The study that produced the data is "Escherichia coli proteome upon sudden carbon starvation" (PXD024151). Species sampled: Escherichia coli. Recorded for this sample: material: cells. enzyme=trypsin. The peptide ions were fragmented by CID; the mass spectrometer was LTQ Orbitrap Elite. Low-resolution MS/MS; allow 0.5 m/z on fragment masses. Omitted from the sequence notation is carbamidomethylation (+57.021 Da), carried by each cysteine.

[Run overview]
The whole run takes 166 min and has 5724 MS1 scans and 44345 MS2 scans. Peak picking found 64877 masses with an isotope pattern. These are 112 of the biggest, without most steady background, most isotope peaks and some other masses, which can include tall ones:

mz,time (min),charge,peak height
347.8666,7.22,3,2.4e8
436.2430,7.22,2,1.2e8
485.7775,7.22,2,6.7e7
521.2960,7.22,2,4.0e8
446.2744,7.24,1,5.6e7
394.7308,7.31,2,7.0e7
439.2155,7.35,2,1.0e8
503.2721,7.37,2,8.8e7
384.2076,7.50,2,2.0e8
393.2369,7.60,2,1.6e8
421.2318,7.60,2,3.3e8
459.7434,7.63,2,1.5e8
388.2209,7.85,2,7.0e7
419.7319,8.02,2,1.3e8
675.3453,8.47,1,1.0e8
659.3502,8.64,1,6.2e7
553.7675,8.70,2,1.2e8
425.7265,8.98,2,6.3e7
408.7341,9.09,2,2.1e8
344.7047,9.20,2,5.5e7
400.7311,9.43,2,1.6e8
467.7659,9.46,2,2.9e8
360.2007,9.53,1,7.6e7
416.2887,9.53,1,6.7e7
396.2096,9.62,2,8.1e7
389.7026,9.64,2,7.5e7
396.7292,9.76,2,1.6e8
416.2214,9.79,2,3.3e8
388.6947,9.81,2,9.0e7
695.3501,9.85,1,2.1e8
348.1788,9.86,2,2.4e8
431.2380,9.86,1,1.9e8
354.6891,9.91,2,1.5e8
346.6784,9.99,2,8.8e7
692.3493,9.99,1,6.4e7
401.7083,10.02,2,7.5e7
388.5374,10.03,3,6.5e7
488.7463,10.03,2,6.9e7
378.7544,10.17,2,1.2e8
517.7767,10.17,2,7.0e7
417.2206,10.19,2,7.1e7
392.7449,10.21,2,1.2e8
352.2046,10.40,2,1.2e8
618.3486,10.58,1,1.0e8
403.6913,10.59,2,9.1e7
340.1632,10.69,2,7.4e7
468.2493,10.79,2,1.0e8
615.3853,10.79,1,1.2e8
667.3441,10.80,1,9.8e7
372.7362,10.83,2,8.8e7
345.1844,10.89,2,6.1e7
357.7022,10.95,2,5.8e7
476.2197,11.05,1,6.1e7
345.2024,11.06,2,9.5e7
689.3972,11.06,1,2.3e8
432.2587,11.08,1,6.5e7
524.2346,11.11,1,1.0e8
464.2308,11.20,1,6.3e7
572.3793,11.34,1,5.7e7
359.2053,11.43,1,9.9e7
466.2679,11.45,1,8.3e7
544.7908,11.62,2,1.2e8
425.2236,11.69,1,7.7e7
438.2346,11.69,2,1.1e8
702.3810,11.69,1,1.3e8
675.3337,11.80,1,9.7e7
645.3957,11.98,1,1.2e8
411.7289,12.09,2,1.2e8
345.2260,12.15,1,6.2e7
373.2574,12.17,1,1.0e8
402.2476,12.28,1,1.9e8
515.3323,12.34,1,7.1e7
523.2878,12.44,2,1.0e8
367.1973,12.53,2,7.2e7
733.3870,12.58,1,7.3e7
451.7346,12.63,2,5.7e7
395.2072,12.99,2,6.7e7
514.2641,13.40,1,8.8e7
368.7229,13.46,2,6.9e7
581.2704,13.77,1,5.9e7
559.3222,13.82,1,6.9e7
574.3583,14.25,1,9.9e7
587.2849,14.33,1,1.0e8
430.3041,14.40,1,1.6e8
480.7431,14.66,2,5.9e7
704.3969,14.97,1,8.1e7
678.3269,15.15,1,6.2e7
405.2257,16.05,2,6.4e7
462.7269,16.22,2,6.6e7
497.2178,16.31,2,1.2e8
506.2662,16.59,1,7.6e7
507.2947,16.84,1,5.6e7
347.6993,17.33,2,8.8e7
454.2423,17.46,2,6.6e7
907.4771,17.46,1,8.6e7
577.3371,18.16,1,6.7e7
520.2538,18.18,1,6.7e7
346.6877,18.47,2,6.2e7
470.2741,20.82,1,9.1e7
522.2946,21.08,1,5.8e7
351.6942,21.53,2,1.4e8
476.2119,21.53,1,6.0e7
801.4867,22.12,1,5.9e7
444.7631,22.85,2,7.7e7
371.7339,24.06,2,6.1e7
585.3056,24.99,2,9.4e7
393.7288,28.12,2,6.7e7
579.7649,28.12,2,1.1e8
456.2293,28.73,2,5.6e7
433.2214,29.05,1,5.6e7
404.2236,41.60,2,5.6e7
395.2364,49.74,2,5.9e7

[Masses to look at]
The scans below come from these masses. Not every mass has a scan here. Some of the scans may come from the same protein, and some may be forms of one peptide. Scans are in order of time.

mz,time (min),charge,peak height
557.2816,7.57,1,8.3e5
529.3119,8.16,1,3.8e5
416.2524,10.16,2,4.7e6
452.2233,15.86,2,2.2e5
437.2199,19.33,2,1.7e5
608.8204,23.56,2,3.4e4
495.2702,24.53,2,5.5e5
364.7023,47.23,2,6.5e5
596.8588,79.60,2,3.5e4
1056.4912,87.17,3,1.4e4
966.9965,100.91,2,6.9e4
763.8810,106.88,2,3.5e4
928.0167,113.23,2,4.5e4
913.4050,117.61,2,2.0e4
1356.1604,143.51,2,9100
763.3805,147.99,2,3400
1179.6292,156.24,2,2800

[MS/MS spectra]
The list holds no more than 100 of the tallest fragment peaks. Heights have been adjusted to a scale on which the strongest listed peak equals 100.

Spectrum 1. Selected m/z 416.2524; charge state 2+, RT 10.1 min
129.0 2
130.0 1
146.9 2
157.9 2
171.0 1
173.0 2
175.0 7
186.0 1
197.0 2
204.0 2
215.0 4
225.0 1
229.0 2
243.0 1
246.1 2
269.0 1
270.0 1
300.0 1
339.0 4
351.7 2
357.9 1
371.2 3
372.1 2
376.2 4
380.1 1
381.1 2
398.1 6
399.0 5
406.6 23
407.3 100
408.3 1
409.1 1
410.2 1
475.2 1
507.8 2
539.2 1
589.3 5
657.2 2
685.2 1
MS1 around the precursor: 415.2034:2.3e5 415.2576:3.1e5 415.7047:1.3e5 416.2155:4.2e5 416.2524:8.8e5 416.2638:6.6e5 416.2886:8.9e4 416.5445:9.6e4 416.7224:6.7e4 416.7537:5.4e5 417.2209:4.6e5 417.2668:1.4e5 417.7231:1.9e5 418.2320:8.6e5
Fragment assignments:
| m/z | ion |
|---|---|
| 146.9 | y1 |
| 215.0 | a2 |
| 339.0 | b3-H2O |
| 351.7 | y6++ |
| 376.2 | y3 |
| 407.3 | p-H2O++ |
| 589.3 | y5 |
Peptide call: EINVTKK 0.99

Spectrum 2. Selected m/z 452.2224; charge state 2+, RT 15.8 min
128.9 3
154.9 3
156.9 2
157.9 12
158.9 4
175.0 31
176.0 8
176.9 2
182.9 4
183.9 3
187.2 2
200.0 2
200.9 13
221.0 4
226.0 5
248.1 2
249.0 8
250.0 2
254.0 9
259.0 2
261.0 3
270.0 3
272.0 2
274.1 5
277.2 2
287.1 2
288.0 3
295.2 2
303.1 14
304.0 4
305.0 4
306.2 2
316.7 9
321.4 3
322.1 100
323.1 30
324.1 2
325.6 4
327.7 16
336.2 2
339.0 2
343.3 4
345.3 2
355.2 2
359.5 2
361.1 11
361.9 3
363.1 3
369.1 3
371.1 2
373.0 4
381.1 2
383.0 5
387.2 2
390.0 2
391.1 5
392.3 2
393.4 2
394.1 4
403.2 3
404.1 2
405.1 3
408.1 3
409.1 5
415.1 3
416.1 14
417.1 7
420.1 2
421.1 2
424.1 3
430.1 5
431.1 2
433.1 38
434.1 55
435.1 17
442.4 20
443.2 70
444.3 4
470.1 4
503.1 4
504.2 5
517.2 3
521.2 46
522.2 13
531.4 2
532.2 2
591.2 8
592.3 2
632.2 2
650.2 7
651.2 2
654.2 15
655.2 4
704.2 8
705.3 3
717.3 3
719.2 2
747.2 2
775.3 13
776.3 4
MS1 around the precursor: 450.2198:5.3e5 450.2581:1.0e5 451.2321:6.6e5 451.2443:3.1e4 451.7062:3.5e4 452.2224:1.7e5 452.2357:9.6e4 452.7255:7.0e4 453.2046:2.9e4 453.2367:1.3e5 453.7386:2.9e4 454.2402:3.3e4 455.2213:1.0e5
Fragment assignments:
| m/z | ion |
|---|---|
| 154.9 | a2 |
| 175.0 | y1 |
| 182.9 | b2 |
| 226.0 | a3 |
| 254.0 | b3 |
| 303.1 | y2 |
| 316.7 | y5-H2O++ |
| 361.1 | y6++ |
| 383.0 | b4 |
| 416.1 | y3-H2O |
| 434.1 | y3 |
| 435.1 | y3 isotope |
| 443.2 | p-H2O++ |
| 470.1 | b5 |
| 504.2 | y4-NH3 |
| 521.2 | y4 |
| 522.2 | y4 isotope |
| 632.2 | y5-H2O |
| 650.2 | y5 |
| 651.2 | y5 isotope |
| 704.2 | y6-NH3 |
| 705.3 | y6-NH3 isotope |
| 775.3 | y7-NH3 |
| 776.3 | y7-NH3 isotope |
Peptide call: [-17.0265]-QAAESMKR 0.98

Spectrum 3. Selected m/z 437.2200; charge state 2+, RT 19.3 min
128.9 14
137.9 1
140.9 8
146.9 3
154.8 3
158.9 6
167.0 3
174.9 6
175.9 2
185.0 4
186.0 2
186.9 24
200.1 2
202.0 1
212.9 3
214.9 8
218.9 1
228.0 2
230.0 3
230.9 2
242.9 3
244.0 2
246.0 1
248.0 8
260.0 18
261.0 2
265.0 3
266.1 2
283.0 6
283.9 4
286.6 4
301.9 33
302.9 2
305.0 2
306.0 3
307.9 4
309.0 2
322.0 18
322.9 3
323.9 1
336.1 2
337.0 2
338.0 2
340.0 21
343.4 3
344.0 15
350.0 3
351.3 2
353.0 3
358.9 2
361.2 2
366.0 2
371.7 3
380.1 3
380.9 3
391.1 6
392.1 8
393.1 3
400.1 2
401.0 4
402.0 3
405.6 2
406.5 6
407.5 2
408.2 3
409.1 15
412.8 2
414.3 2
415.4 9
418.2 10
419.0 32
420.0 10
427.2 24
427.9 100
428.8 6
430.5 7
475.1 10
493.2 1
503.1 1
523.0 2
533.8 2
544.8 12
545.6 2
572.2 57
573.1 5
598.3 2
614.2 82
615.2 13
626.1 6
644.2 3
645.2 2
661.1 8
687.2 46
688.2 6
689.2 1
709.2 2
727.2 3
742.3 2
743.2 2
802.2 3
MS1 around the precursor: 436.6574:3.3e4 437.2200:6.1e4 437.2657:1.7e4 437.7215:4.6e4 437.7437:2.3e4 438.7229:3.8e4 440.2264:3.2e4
Fragment assignments:
| m/z | ion |
|---|---|
| 128.9 | y1-H2O |
| 146.9 | y1 |
| 158.9 | a2 |
| 186.9 | b2 |
| 230.0 | y2-H2O |
| 248.0 | y2 |
| 301.9 | b3 |
| 344.0 | y3-NH3 or y7++ |
| 380.9 | b4-H2O |
| 401.0 | y4-NH3 |
| 418.2 | y4 |
| 427.9 | p-H2O++ |
| 475.1 | y5 |
| 572.2 | y6 |
| 573.1 | y6 isotope |
| 626.1 | b7 |
| 687.2 | y7 |
| 688.2 | y7 isotope |
| 727.2 | b8 |
| 802.2 | y8 |
Peptide call: ADDPGGLTK 0.99

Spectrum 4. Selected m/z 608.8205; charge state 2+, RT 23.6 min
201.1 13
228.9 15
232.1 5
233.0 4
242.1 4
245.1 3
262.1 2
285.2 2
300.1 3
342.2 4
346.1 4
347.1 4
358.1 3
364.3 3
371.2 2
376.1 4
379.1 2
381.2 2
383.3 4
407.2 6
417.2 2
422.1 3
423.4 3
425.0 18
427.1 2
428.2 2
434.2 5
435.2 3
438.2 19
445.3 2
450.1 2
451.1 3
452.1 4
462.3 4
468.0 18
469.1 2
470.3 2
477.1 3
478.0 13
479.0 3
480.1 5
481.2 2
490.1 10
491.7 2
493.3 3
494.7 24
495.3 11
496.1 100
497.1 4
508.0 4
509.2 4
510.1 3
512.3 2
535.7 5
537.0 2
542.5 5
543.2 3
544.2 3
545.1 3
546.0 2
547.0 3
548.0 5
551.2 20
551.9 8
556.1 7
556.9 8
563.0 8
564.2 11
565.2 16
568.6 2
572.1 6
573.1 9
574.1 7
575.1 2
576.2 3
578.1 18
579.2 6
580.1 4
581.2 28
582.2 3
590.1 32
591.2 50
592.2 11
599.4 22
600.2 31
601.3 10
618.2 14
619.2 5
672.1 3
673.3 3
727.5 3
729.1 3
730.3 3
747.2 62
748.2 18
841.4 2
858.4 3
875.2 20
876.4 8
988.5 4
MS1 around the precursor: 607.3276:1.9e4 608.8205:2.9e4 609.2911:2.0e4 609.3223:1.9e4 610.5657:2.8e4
Fragment assignments:
| m/z | ion |
|---|---|
| 201.1 | a2 |
| 228.9 | b2 |
| 262.1 | y2 |
| 342.2 | b3 |
| 376.1 | y3 |
| 438.2 | y7++ |
| 452.1 | b4-H2O |
| 490.1 | y4 |
| 494.7 | y8++ |
| 551.2 | y9++ |
| 581.2 | b5-H2O |
| 618.2 | y5 |
| 619.2 | y5 isotope |
| 747.2 | y6 |
| 748.2 | y6 isotope |
| 841.4 | b7 |
| 875.2 | y7 |
Peptide call: DLLKEQNNRS 0.99

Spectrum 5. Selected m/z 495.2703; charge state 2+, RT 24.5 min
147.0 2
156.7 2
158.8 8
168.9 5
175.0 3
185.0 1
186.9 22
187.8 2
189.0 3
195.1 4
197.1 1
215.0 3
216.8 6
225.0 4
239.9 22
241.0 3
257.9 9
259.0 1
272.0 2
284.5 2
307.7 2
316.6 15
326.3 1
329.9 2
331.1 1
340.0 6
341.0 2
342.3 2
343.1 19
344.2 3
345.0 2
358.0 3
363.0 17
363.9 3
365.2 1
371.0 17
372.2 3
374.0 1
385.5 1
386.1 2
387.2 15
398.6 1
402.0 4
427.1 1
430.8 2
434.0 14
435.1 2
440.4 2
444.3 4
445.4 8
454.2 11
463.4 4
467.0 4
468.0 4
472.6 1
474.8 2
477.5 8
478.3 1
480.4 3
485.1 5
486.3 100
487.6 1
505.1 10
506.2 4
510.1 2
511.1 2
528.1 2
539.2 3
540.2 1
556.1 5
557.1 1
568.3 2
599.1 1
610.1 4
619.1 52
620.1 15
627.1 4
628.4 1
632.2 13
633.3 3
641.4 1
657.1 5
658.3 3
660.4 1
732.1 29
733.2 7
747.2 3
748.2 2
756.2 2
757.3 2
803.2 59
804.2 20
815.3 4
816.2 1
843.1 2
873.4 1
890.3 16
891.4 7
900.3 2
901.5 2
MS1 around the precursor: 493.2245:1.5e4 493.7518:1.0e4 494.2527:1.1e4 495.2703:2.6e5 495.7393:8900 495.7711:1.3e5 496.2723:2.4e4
Fragment assignments:
| m/z | ion |
|---|---|
| 158.8 | a2 |
| 168.9 | b2-H2O |
| 186.9 | b2 |
| 239.9 | b3-H2O |
| 257.9 | b3 |
| 343.1 | a4 |
| 363.0 | y3 |
| 363.9 | y3 isotope |
| 371.0 | b4 |
| 372.2 | b4 isotope |
| 434.0 | y4 |
| 435.1 | y4 isotope |
| 467.0 | b5-H2O |
| 485.1 | b5 |
| 486.3 | p-H2O++ |
| 505.1 | y5 |
| 506.2 | y5 isotope |
| 539.2 | b6-NH3 |
| 540.2 | b6-NH3 isotope |
| 556.1 | b6 |
| 557.1 | b6 isotope |
| 610.1 | b7-NH3 |
| 619.1 | y6 |
| 620.1 | y6 isotope |
| 627.1 | b7 |
| 732.1 | y7 |
| 733.2 | y7 isotope |
| 803.2 | y8 |
| 804.2 | y8 isotope |
| 815.3 | a9 |
| 890.3 | y9 |
| 891.4 | y9 isotope |
Peptide call: VSAINAASEK 0.99

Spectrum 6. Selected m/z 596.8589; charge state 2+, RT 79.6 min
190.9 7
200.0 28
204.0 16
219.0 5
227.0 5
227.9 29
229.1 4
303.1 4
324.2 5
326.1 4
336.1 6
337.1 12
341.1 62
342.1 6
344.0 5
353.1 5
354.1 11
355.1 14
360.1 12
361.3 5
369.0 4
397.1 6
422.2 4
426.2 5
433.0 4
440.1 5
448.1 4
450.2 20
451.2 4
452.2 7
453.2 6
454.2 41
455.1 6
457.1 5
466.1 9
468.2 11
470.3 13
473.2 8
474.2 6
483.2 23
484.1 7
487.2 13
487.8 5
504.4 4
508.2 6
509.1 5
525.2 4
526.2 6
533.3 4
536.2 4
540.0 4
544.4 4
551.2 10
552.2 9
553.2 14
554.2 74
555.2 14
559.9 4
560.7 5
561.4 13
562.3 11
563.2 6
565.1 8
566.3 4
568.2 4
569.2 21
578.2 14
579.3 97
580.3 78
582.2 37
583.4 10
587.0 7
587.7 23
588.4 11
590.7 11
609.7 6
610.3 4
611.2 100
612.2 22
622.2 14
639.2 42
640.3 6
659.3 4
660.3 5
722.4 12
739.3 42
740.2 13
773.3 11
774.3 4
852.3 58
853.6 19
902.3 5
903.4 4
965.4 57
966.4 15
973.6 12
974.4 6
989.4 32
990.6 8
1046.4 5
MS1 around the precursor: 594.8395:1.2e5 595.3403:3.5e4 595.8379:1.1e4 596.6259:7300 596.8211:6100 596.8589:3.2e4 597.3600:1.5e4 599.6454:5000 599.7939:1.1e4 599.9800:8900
Fragment assignments:
| m/z | ion |
|---|---|
| 200.0 | a2 |
| 204.0 | y2 |
| 227.9 | b2 |
| 303.1 | y3 |
| 324.2 | b3-NH3 |
| 341.1 | b3 |
| 360.1 | y4 |
| 426.2 | a4 |
| 440.1 | y5-NH3 |
| 454.2 | b4 |
| 455.1 | b4 isotope |
| 457.1 | y5 |
| 483.2 | y10++ |
| 536.2 | y6-H2O |
| 554.2 | y6 |
| 555.2 | y6 isotope |
| 565.1 | b5-NH3 |
| 566.3 | b5-NH3 isotope |
| 582.2 | b5 |
| 583.4 | b5 isotope |
| 587.7 | p-H2O++ |
| 611.2 | y7 |
| 612.2 | y7 isotope |
| 622.2 | b6-NH3 |
| 639.2 | b6 |
| 640.3 | b6 isotope |
| 739.3 | y8 |
| 740.2 | y8 isotope |
| 852.3 | y9 |
| 965.4 | y10 |
| 966.4 | y10 isotope |
| 989.4 | b10 |
| 990.6 | b10 isotope |
| 1046.4 | b11 |
Peptide call: NIILQGPPGVGK 0.99

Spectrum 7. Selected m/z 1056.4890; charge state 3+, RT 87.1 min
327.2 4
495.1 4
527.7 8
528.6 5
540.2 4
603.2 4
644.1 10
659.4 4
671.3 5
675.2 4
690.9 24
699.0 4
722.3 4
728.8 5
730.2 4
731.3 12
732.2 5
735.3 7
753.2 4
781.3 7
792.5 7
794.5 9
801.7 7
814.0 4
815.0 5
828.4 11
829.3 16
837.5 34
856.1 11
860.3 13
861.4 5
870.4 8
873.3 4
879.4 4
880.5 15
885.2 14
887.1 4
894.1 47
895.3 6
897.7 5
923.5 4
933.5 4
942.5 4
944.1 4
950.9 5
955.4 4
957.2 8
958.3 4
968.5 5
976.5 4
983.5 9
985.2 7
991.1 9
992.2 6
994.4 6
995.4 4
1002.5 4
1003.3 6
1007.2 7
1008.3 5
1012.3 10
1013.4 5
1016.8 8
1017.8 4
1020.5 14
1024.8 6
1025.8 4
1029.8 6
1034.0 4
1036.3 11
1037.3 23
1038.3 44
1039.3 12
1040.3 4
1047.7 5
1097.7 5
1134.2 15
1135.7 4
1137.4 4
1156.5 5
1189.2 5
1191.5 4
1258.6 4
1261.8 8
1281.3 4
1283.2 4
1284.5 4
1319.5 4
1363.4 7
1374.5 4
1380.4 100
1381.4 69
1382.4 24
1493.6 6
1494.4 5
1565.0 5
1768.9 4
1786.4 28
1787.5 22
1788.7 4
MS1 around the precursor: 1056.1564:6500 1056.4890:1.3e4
Fragment assignments:
| m/z | ion |
|---|---|
| 603.2 | y5 |
| 644.1 | b6 |
| 690.9 | y13++ |
| 731.3 | y7 |
| 732.2 | y7 isotope |
| 801.7 | b15++ |
| 828.4 | b16-H2O++ |
| 837.5 | b16++ |
| 856.1 | b8 |
| 860.3 | y8 |
| 861.4 | y8 isotope |
| 885.2 | b17-NH3++ or b17-H2O++ |
| 894.1 | b17++ |
| 957.2 | y9 |
| 958.3 | y9 isotope |
| 968.5 | y19++ |
| 985.2 | b9-H2O |
| 1003.3 | b9 |
| 1016.8 | y20++ |
| 1036.3 | y10-H2O |
| 1037.3 | y10-NH3 |
| 1134.2 | b10 |
| 1261.8 | y24++ |
| 1363.4 | y13-NH3 |
| 1380.4 | y13 |
| 1381.4 | y13 isotope |
| 1493.6 | y14 |
| 1494.4 | y14 isotope |
| 1786.4 | b17 |
| 1787.5 | b17 isotope |
Peptide call: AGDRDEPDM[+15.9949]MPAATQALPTQPPEGAAEEVR at M+1 0.80 / AGDRDEPDMM[+15.9949]PAATQALPTQPPEGAAEEVR at M+1 0.15
These differ only in where the modification sits.

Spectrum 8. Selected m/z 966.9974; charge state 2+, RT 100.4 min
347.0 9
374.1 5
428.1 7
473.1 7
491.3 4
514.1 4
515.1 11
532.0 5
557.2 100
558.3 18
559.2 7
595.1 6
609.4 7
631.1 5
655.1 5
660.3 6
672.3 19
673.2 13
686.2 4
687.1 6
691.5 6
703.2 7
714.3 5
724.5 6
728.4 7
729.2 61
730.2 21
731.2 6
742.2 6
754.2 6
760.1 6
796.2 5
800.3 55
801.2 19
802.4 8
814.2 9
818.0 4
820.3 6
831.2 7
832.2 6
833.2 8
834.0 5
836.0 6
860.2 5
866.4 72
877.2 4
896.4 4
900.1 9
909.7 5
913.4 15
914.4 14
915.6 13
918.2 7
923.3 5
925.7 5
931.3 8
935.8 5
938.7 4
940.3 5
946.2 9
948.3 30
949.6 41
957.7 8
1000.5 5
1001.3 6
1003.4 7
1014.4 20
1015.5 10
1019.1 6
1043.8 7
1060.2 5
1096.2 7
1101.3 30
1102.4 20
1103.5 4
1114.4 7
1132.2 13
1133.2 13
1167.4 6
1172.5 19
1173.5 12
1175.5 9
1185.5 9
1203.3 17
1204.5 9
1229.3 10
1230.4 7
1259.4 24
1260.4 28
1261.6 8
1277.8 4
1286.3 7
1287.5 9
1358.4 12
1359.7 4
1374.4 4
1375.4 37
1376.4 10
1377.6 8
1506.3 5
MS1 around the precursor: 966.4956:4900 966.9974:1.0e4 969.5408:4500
Fragment assignments:
| m/z | ion |
|---|---|
| 347.0 | y3 |
| 557.2 | y5 |
| 558.3 | y5 isotope |
| 672.3 | y6 |
| 673.2 | b6 |
| 729.2 | y7 |
| 730.2 | y7 isotope |
| 742.2 | b7-H2O |
| 760.1 | b7 |
| 800.3 | y8 |
| 801.2 | y8 isotope |
| 814.2 | b8-NH3 |
| 831.2 | b8 |
| 866.4 | y17++ |
| 896.4 | y9-NH3 |
| 913.4 | y9 |
| 918.2 | b9 |
| 1001.3 | b10-H2O |
| 1014.4 | y10 |
| 1015.5 | y10 isotope |
| 1101.3 | y11 |
| 1102.4 | y11 isotope |
| 1114.4 | b11-H2O |
| 1172.5 | y12 |
| 1173.5 | y12 isotope |
| 1185.5 | b12-H2O |
| 1203.3 | b12 |
| 1204.5 | b12 isotope |
| 1259.4 | y13 |
| 1260.4 | b13 |
| 1261.6 | b13 isotope |
| 1375.4 | b14 |
| 1376.4 | b14 isotope |
Peptide call: LSPEM[+15.9949]VSASTLAGDPITAR at M+1 0.90 / VDRVSGGSDEMQILTLGR 0.05
More than one sequence is compatible with the scan.

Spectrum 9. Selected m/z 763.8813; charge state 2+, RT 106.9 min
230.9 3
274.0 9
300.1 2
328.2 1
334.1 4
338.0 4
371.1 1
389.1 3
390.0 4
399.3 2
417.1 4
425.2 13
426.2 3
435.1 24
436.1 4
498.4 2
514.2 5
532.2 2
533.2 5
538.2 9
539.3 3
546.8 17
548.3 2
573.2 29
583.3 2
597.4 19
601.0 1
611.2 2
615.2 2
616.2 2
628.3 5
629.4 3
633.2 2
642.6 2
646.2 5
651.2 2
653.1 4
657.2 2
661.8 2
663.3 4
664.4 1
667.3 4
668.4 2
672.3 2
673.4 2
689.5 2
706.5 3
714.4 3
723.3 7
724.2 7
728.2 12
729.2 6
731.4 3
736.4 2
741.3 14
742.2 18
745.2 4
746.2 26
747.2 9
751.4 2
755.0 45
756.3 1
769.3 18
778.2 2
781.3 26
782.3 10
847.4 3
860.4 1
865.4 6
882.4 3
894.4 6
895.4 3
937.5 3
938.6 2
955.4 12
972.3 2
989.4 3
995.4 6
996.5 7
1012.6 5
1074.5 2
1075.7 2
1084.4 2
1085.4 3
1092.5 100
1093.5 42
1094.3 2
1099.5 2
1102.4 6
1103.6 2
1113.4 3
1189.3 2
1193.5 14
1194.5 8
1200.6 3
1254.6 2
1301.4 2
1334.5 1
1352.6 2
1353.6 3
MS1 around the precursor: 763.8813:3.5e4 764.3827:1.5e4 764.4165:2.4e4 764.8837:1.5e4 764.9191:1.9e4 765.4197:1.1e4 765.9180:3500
Fragment assignments:
| m/z | ion |
|---|---|
| 334.1 | b3 |
| 338.0 | y2 |
| 417.1 | b4-H2O |
| 425.2 | y3 |
| 426.2 | y3 isotope |
| 435.1 | b4 |
| 436.1 | b4 isotope |
| 514.2 | b5-H2O |
| 532.2 | b5 |
| 538.2 | y4 |
| 539.3 | y4 isotope |
| 546.8 | y9++ |
| 597.4 | y10++ |
| 633.2 | b6 |
| 661.8 | y11++ |
| 667.3 | y5 |
| 668.4 | y5 isotope |
| 728.2 | b7-H2O |
| 729.2 | b7-H2O isotope |
| 746.2 | b7 |
| 747.2 | b7 isotope |
| 755.0 | p-H2O++ |
| 781.3 | y6 |
| 782.3 | y6 isotope |
| 894.4 | y7 |
| 895.4 | y7 isotope |
| 989.4 | b9 |
| 995.4 | y8 |
| 1084.4 | b10-H2O |
| 1085.4 | b10-NH3 |
| 1092.5 | y9 |
| 1093.5 | y9 isotope |
| 1102.4 | b10 |
| 1103.6 | b10 isotope |
| 1193.5 | y10 |
| 1194.5 | y10 isotope |
| 1352.6 | b12 |
Peptide call: GFETPTINELSYR 0.99

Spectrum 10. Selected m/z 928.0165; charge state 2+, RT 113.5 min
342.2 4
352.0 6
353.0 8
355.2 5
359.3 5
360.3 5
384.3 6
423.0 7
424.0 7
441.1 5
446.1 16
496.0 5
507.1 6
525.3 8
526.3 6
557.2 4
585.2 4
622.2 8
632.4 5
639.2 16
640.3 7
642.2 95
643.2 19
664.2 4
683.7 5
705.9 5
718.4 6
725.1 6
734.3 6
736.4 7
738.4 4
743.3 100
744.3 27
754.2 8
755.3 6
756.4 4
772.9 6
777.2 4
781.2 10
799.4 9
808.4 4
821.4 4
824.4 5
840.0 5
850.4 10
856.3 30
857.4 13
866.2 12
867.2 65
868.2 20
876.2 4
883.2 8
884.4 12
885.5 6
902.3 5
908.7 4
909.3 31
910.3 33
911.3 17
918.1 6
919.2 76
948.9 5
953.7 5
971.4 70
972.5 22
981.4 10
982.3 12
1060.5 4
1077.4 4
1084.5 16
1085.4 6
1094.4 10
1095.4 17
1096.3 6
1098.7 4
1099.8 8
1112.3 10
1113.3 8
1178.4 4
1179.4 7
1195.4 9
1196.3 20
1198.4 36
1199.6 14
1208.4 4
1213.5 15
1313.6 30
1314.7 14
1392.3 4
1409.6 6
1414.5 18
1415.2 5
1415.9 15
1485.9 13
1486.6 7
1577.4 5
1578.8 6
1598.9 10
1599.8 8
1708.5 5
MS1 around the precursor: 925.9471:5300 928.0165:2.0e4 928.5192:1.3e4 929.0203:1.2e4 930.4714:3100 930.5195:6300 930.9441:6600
Fragment assignments:
| m/z | ion |
|---|---|
| 352.0 | b3-H2O |
| 353.0 | b3-NH3 |
| 423.0 | b4-H2O |
| 441.1 | b4 |
| 446.1 | y4 |
| 639.2 | b6-H2O |
| 640.3 | b6-H2O isotope |
| 642.2 | y6 |
| 643.2 | y6 isotope |
| 743.3 | y7 |
| 744.3 | y7 isotope |
| 754.2 | b7-NH3 |
| 856.3 | y8 |
| 857.4 | y8 isotope |
| 866.2 | b8-H2O |
| 867.2 | b8-NH3 |
| 868.2 | b8-NH3 isotope |
| 884.4 | b8 |
| 885.5 | b8 isotope |
| 919.2 | p-H2O++ |
| 971.4 | y9 |
| 972.5 | y9 isotope |
| 981.4 | b9-H2O |
| 982.3 | b9-NH3 |
| 1084.5 | y10 |
| 1085.4 | y10 isotope |
| 1094.4 | b10-H2O |
| 1095.4 | b10-NH3 |
| 1096.3 | b10-NH3 isotope |
| 1112.3 | b10 |
| 1113.3 | b10 isotope |
| 1195.4 | b11-H2O |
| 1196.3 | b11-NH3 |
| 1198.4 | y11 |
| 1213.5 | b11 |
| 1313.6 | y12 |
| 1314.7 | y12 isotope |
| 1409.6 | b13 |
| 1414.5 | y13 |
| 1598.9 | y15 |
| 1599.8 | y15 isotope |
Peptide call: QQLATDNIDITPVSVIK 0.99

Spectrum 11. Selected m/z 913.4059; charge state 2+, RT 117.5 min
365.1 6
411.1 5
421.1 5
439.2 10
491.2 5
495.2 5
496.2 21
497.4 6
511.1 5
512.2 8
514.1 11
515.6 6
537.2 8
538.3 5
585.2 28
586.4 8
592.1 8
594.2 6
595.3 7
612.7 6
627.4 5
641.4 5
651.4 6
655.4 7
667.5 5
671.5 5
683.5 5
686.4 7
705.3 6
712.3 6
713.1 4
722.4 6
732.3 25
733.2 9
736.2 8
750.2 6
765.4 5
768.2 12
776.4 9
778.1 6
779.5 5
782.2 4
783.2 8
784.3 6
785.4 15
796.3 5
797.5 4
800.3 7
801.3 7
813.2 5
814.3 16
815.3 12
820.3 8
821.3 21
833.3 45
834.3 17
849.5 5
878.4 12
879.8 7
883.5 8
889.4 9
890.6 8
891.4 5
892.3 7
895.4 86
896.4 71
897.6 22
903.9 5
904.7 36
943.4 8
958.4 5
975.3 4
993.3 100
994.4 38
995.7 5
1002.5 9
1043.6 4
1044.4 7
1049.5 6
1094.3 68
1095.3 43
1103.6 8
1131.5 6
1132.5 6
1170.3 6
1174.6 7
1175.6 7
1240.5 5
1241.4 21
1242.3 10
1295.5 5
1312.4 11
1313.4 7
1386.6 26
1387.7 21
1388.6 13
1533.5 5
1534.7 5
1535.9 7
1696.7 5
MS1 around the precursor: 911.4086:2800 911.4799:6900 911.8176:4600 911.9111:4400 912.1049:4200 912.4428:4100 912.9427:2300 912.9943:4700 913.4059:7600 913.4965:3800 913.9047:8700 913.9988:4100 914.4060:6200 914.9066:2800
Fragment assignments:
| m/z | ion |
|---|---|
| 365.1 | b4-H2O |
| 496.2 | b5-H2O |
| 497.4 | b5-H2O isotope |
| 514.1 | b5 |
| 585.2 | b6 |
| 586.4 | b6 isotope |
| 592.1 | y5 |
| 732.3 | b7 |
| 733.2 | b7 isotope |
| 736.2 | y7 |
| 801.3 | y15++ |
| 833.3 | b8 |
| 834.3 | b8 isotope |
| 904.7 | p-H2O++ |
| 975.3 | y9-H2O |
| 993.3 | y9 |
| 994.4 | y9 isotope |
| 1094.3 | y10 |
| 1095.3 | y10 isotope |
| 1241.4 | y11 |
| 1242.3 | y11 isotope |
| 1295.5 | y12-NH3 |
| 1312.4 | y12 |
| 1313.4 | y12 isotope |
| 1696.7 | y16-H2O |
Peptide call: [-17.0265]-QLASMAFTPCGSQDMAK 0.99

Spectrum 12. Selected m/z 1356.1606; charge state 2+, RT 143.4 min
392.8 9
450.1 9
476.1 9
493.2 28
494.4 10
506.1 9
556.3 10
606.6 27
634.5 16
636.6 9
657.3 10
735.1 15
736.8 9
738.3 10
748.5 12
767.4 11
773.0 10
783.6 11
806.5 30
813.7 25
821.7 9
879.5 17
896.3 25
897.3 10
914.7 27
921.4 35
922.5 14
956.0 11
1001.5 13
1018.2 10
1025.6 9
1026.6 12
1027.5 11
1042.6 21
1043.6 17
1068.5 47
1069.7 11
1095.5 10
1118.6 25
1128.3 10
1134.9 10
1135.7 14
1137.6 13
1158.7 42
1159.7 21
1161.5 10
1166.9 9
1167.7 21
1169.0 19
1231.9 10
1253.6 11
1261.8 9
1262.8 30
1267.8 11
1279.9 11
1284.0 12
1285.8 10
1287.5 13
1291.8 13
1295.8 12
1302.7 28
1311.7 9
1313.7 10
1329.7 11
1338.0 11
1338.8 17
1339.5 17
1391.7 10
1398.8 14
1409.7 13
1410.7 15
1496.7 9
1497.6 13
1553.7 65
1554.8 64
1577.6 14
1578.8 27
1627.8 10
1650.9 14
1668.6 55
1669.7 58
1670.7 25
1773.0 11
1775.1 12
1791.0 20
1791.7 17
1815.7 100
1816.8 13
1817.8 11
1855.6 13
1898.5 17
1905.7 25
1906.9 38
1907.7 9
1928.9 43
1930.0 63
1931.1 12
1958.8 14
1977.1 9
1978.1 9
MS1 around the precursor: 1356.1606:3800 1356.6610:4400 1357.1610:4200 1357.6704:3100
Fragment assignments:
| m/z | ion |
|---|---|
| 493.2 | y5 |
| 494.4 | y5 isotope |
| 806.5 | y8 |
| 879.5 | b9-NH3 |
| 896.3 | b9 |
| 897.3 | b9 isotope |
| 921.4 | y9 |
| 922.5 | y9 isotope |
| 1025.6 | b10-H2O |
| 1068.5 | y10 |
| 1069.7 | y10 isotope |
| 1158.7 | b11 |
| 1159.7 | b11 isotope |
| 1167.7 | y11 |
| 1295.8 | y12 |
| 1302.7 | b13 |
| 1391.7 | y13-H2O |
| 1409.7 | y13 |
| 1496.7 | y14 |
| 1553.7 | y15 |
| 1554.8 | y15 isotope |
| 1668.6 | y16 |
| 1669.7 | y16 isotope |
| 1791.0 | b17 |
| 1815.7 | y17 |
| 1816.8 | y17 isotope |
| 1905.7 | b18 |
| 1928.9 | y18 |
| 1930.0 | y18 isotope |
| 1958.8 | b19-H2O |
Peptide call: MGPGQALQLFDGSNQVFDAEITSASK 0.99

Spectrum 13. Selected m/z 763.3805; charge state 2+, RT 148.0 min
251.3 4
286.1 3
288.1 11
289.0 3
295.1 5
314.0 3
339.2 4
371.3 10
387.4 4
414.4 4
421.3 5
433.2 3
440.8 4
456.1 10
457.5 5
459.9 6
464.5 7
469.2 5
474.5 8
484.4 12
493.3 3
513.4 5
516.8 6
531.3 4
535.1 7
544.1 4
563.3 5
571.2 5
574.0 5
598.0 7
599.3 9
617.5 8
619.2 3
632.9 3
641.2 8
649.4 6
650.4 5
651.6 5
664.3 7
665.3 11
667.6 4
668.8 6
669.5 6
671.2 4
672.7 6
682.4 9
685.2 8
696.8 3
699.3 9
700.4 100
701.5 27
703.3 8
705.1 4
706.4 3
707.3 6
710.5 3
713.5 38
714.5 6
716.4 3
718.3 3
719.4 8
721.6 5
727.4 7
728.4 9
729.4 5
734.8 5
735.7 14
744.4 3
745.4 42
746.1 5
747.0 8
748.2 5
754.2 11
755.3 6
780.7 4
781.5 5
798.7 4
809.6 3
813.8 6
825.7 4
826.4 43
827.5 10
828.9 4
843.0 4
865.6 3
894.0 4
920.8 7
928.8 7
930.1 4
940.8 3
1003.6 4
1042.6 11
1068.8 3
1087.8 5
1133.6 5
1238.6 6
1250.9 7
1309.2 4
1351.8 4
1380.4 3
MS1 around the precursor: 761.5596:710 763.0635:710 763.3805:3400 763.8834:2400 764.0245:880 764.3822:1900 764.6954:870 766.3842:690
Fragment assignments:
| m/z | ion |
|---|---|
| 286.1 | a3 |
| 288.1 | y2 |
| 371.3 | b4 |
| 474.5 | y3 |
| 484.4 | b5 |
| 682.4 | y5-H2O |
| 700.4 | y5 |
| 701.5 | y5 isotope |
| 713.5 | b7 |
| 714.5 | b7 isotope |
| 754.2 | p-H2O++ |
| 826.4 | b8 |
| 827.5 | b8 isotope |
| 1042.6 | y8 |
| 1238.6 | b11 |
| 1351.8 | b12 |
Peptide call: [-17.0265]-QAMGLNDLPEWLR 0.99

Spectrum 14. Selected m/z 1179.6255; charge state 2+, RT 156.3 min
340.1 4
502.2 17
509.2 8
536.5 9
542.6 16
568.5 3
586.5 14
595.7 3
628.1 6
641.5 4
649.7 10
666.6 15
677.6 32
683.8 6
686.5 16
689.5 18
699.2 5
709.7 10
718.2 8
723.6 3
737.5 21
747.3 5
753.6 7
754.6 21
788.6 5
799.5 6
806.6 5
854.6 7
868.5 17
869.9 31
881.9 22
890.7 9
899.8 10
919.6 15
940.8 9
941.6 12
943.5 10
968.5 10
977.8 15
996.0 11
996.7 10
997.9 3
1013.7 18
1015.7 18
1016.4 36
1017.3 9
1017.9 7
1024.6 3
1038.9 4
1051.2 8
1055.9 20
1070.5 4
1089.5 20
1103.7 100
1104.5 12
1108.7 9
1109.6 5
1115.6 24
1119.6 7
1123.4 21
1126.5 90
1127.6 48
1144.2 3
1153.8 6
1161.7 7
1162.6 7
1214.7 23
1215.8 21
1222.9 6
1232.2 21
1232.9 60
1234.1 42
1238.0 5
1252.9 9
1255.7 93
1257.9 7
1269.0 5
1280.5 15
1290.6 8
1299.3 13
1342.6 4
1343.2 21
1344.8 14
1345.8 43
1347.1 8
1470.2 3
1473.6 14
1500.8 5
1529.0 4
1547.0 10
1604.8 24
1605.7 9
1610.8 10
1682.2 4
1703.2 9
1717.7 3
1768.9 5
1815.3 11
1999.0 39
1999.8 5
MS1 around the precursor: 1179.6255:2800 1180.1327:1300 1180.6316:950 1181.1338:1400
Fragment assignments:
| m/z | ion |
|---|---|
| 641.5 | b7 |
| 677.6 | y7 |
| 737.5 | b8-NH3 or y14++ |
| 754.6 | b8 |
| 806.6 | y8 |
| 868.5 | b9-NH3 |
| 919.6 | y9 |
| 1013.7 | b10 |
| 1016.4 | y10 |
| 1017.3 | y10 isotope |
| 1103.7 | y11 |
| 1104.5 | y11 isotope |
| 1108.7 | b11-H2O |
| 1123.4 | y22++ |
| 1126.5 | b11 |
| 1127.6 | b11 isotope |
| 1214.7 | y12-H2O |
| 1215.8 | y12-H2O isotope |
| 1232.9 | y12 |
| 1255.7 | b12 |
| 1345.8 | y13 |
| 1473.6 | y14 |
| 1604.8 | y15 |
| 1605.7 | y15 isotope |
| 1768.9 | b17 |
| 1999.0 | b19 |
Peptide call: IANASALLMQLESPLESVMAAAK 0.99

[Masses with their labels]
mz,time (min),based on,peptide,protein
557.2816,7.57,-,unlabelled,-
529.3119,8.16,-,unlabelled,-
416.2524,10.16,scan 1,EINVTKK,ftsH
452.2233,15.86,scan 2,[-17.0265]-QAAESMKR,tatB
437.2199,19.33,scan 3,ADDPGGLTK,pqqU
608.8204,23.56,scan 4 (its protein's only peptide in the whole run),DLLKEQNNRS,mscL (rests on one peptide)
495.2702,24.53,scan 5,VSAINAASEK,ubiI
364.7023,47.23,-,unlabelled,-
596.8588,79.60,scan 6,NIILQGPPGVGK,mcrB
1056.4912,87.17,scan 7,AGDRDEPDM[+15.9949]MPAATQALPTQPPEGAAEEVR at M+1 (site uncertain),dedD
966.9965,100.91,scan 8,LSPEM[+15.9949]VSASTLAGDPITAR at M+1,pgm
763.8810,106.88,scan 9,GFETPTINELSYR,pqqU
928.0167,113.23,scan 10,QQLATDNIDITPVSVIK,rbsK
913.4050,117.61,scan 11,[-17.0265]-QLASMAFTPCGSQDMAK,rdgC
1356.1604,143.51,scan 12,MGPGQALQLFDGSNQVFDAEITSASK,rsmE
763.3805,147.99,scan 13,[-17.0265]-QAMGLNDLPEWLR,ubiI
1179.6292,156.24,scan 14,IANASALLMQLESPLESVMAAAK,rbsK

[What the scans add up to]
- Scans 3 and 9: 2 peptides of Pyrroloquinoline quinone transporter (pqqU, P76115). These scans cover residues 246-254 and 470-482 of its 700 residues.
- Scans 5 and 13: 2 peptides of 2-octaprenylphenol hydroxylase (ubiI, P25535). These scans cover residues 50-59 and 388-400 of its 400 residues.
- Scans 10 and 14: 2 peptides of Ribokinase (rbsK, P0A9J7). These scans cover residues 75-91 and 132-154 of its 309 residues.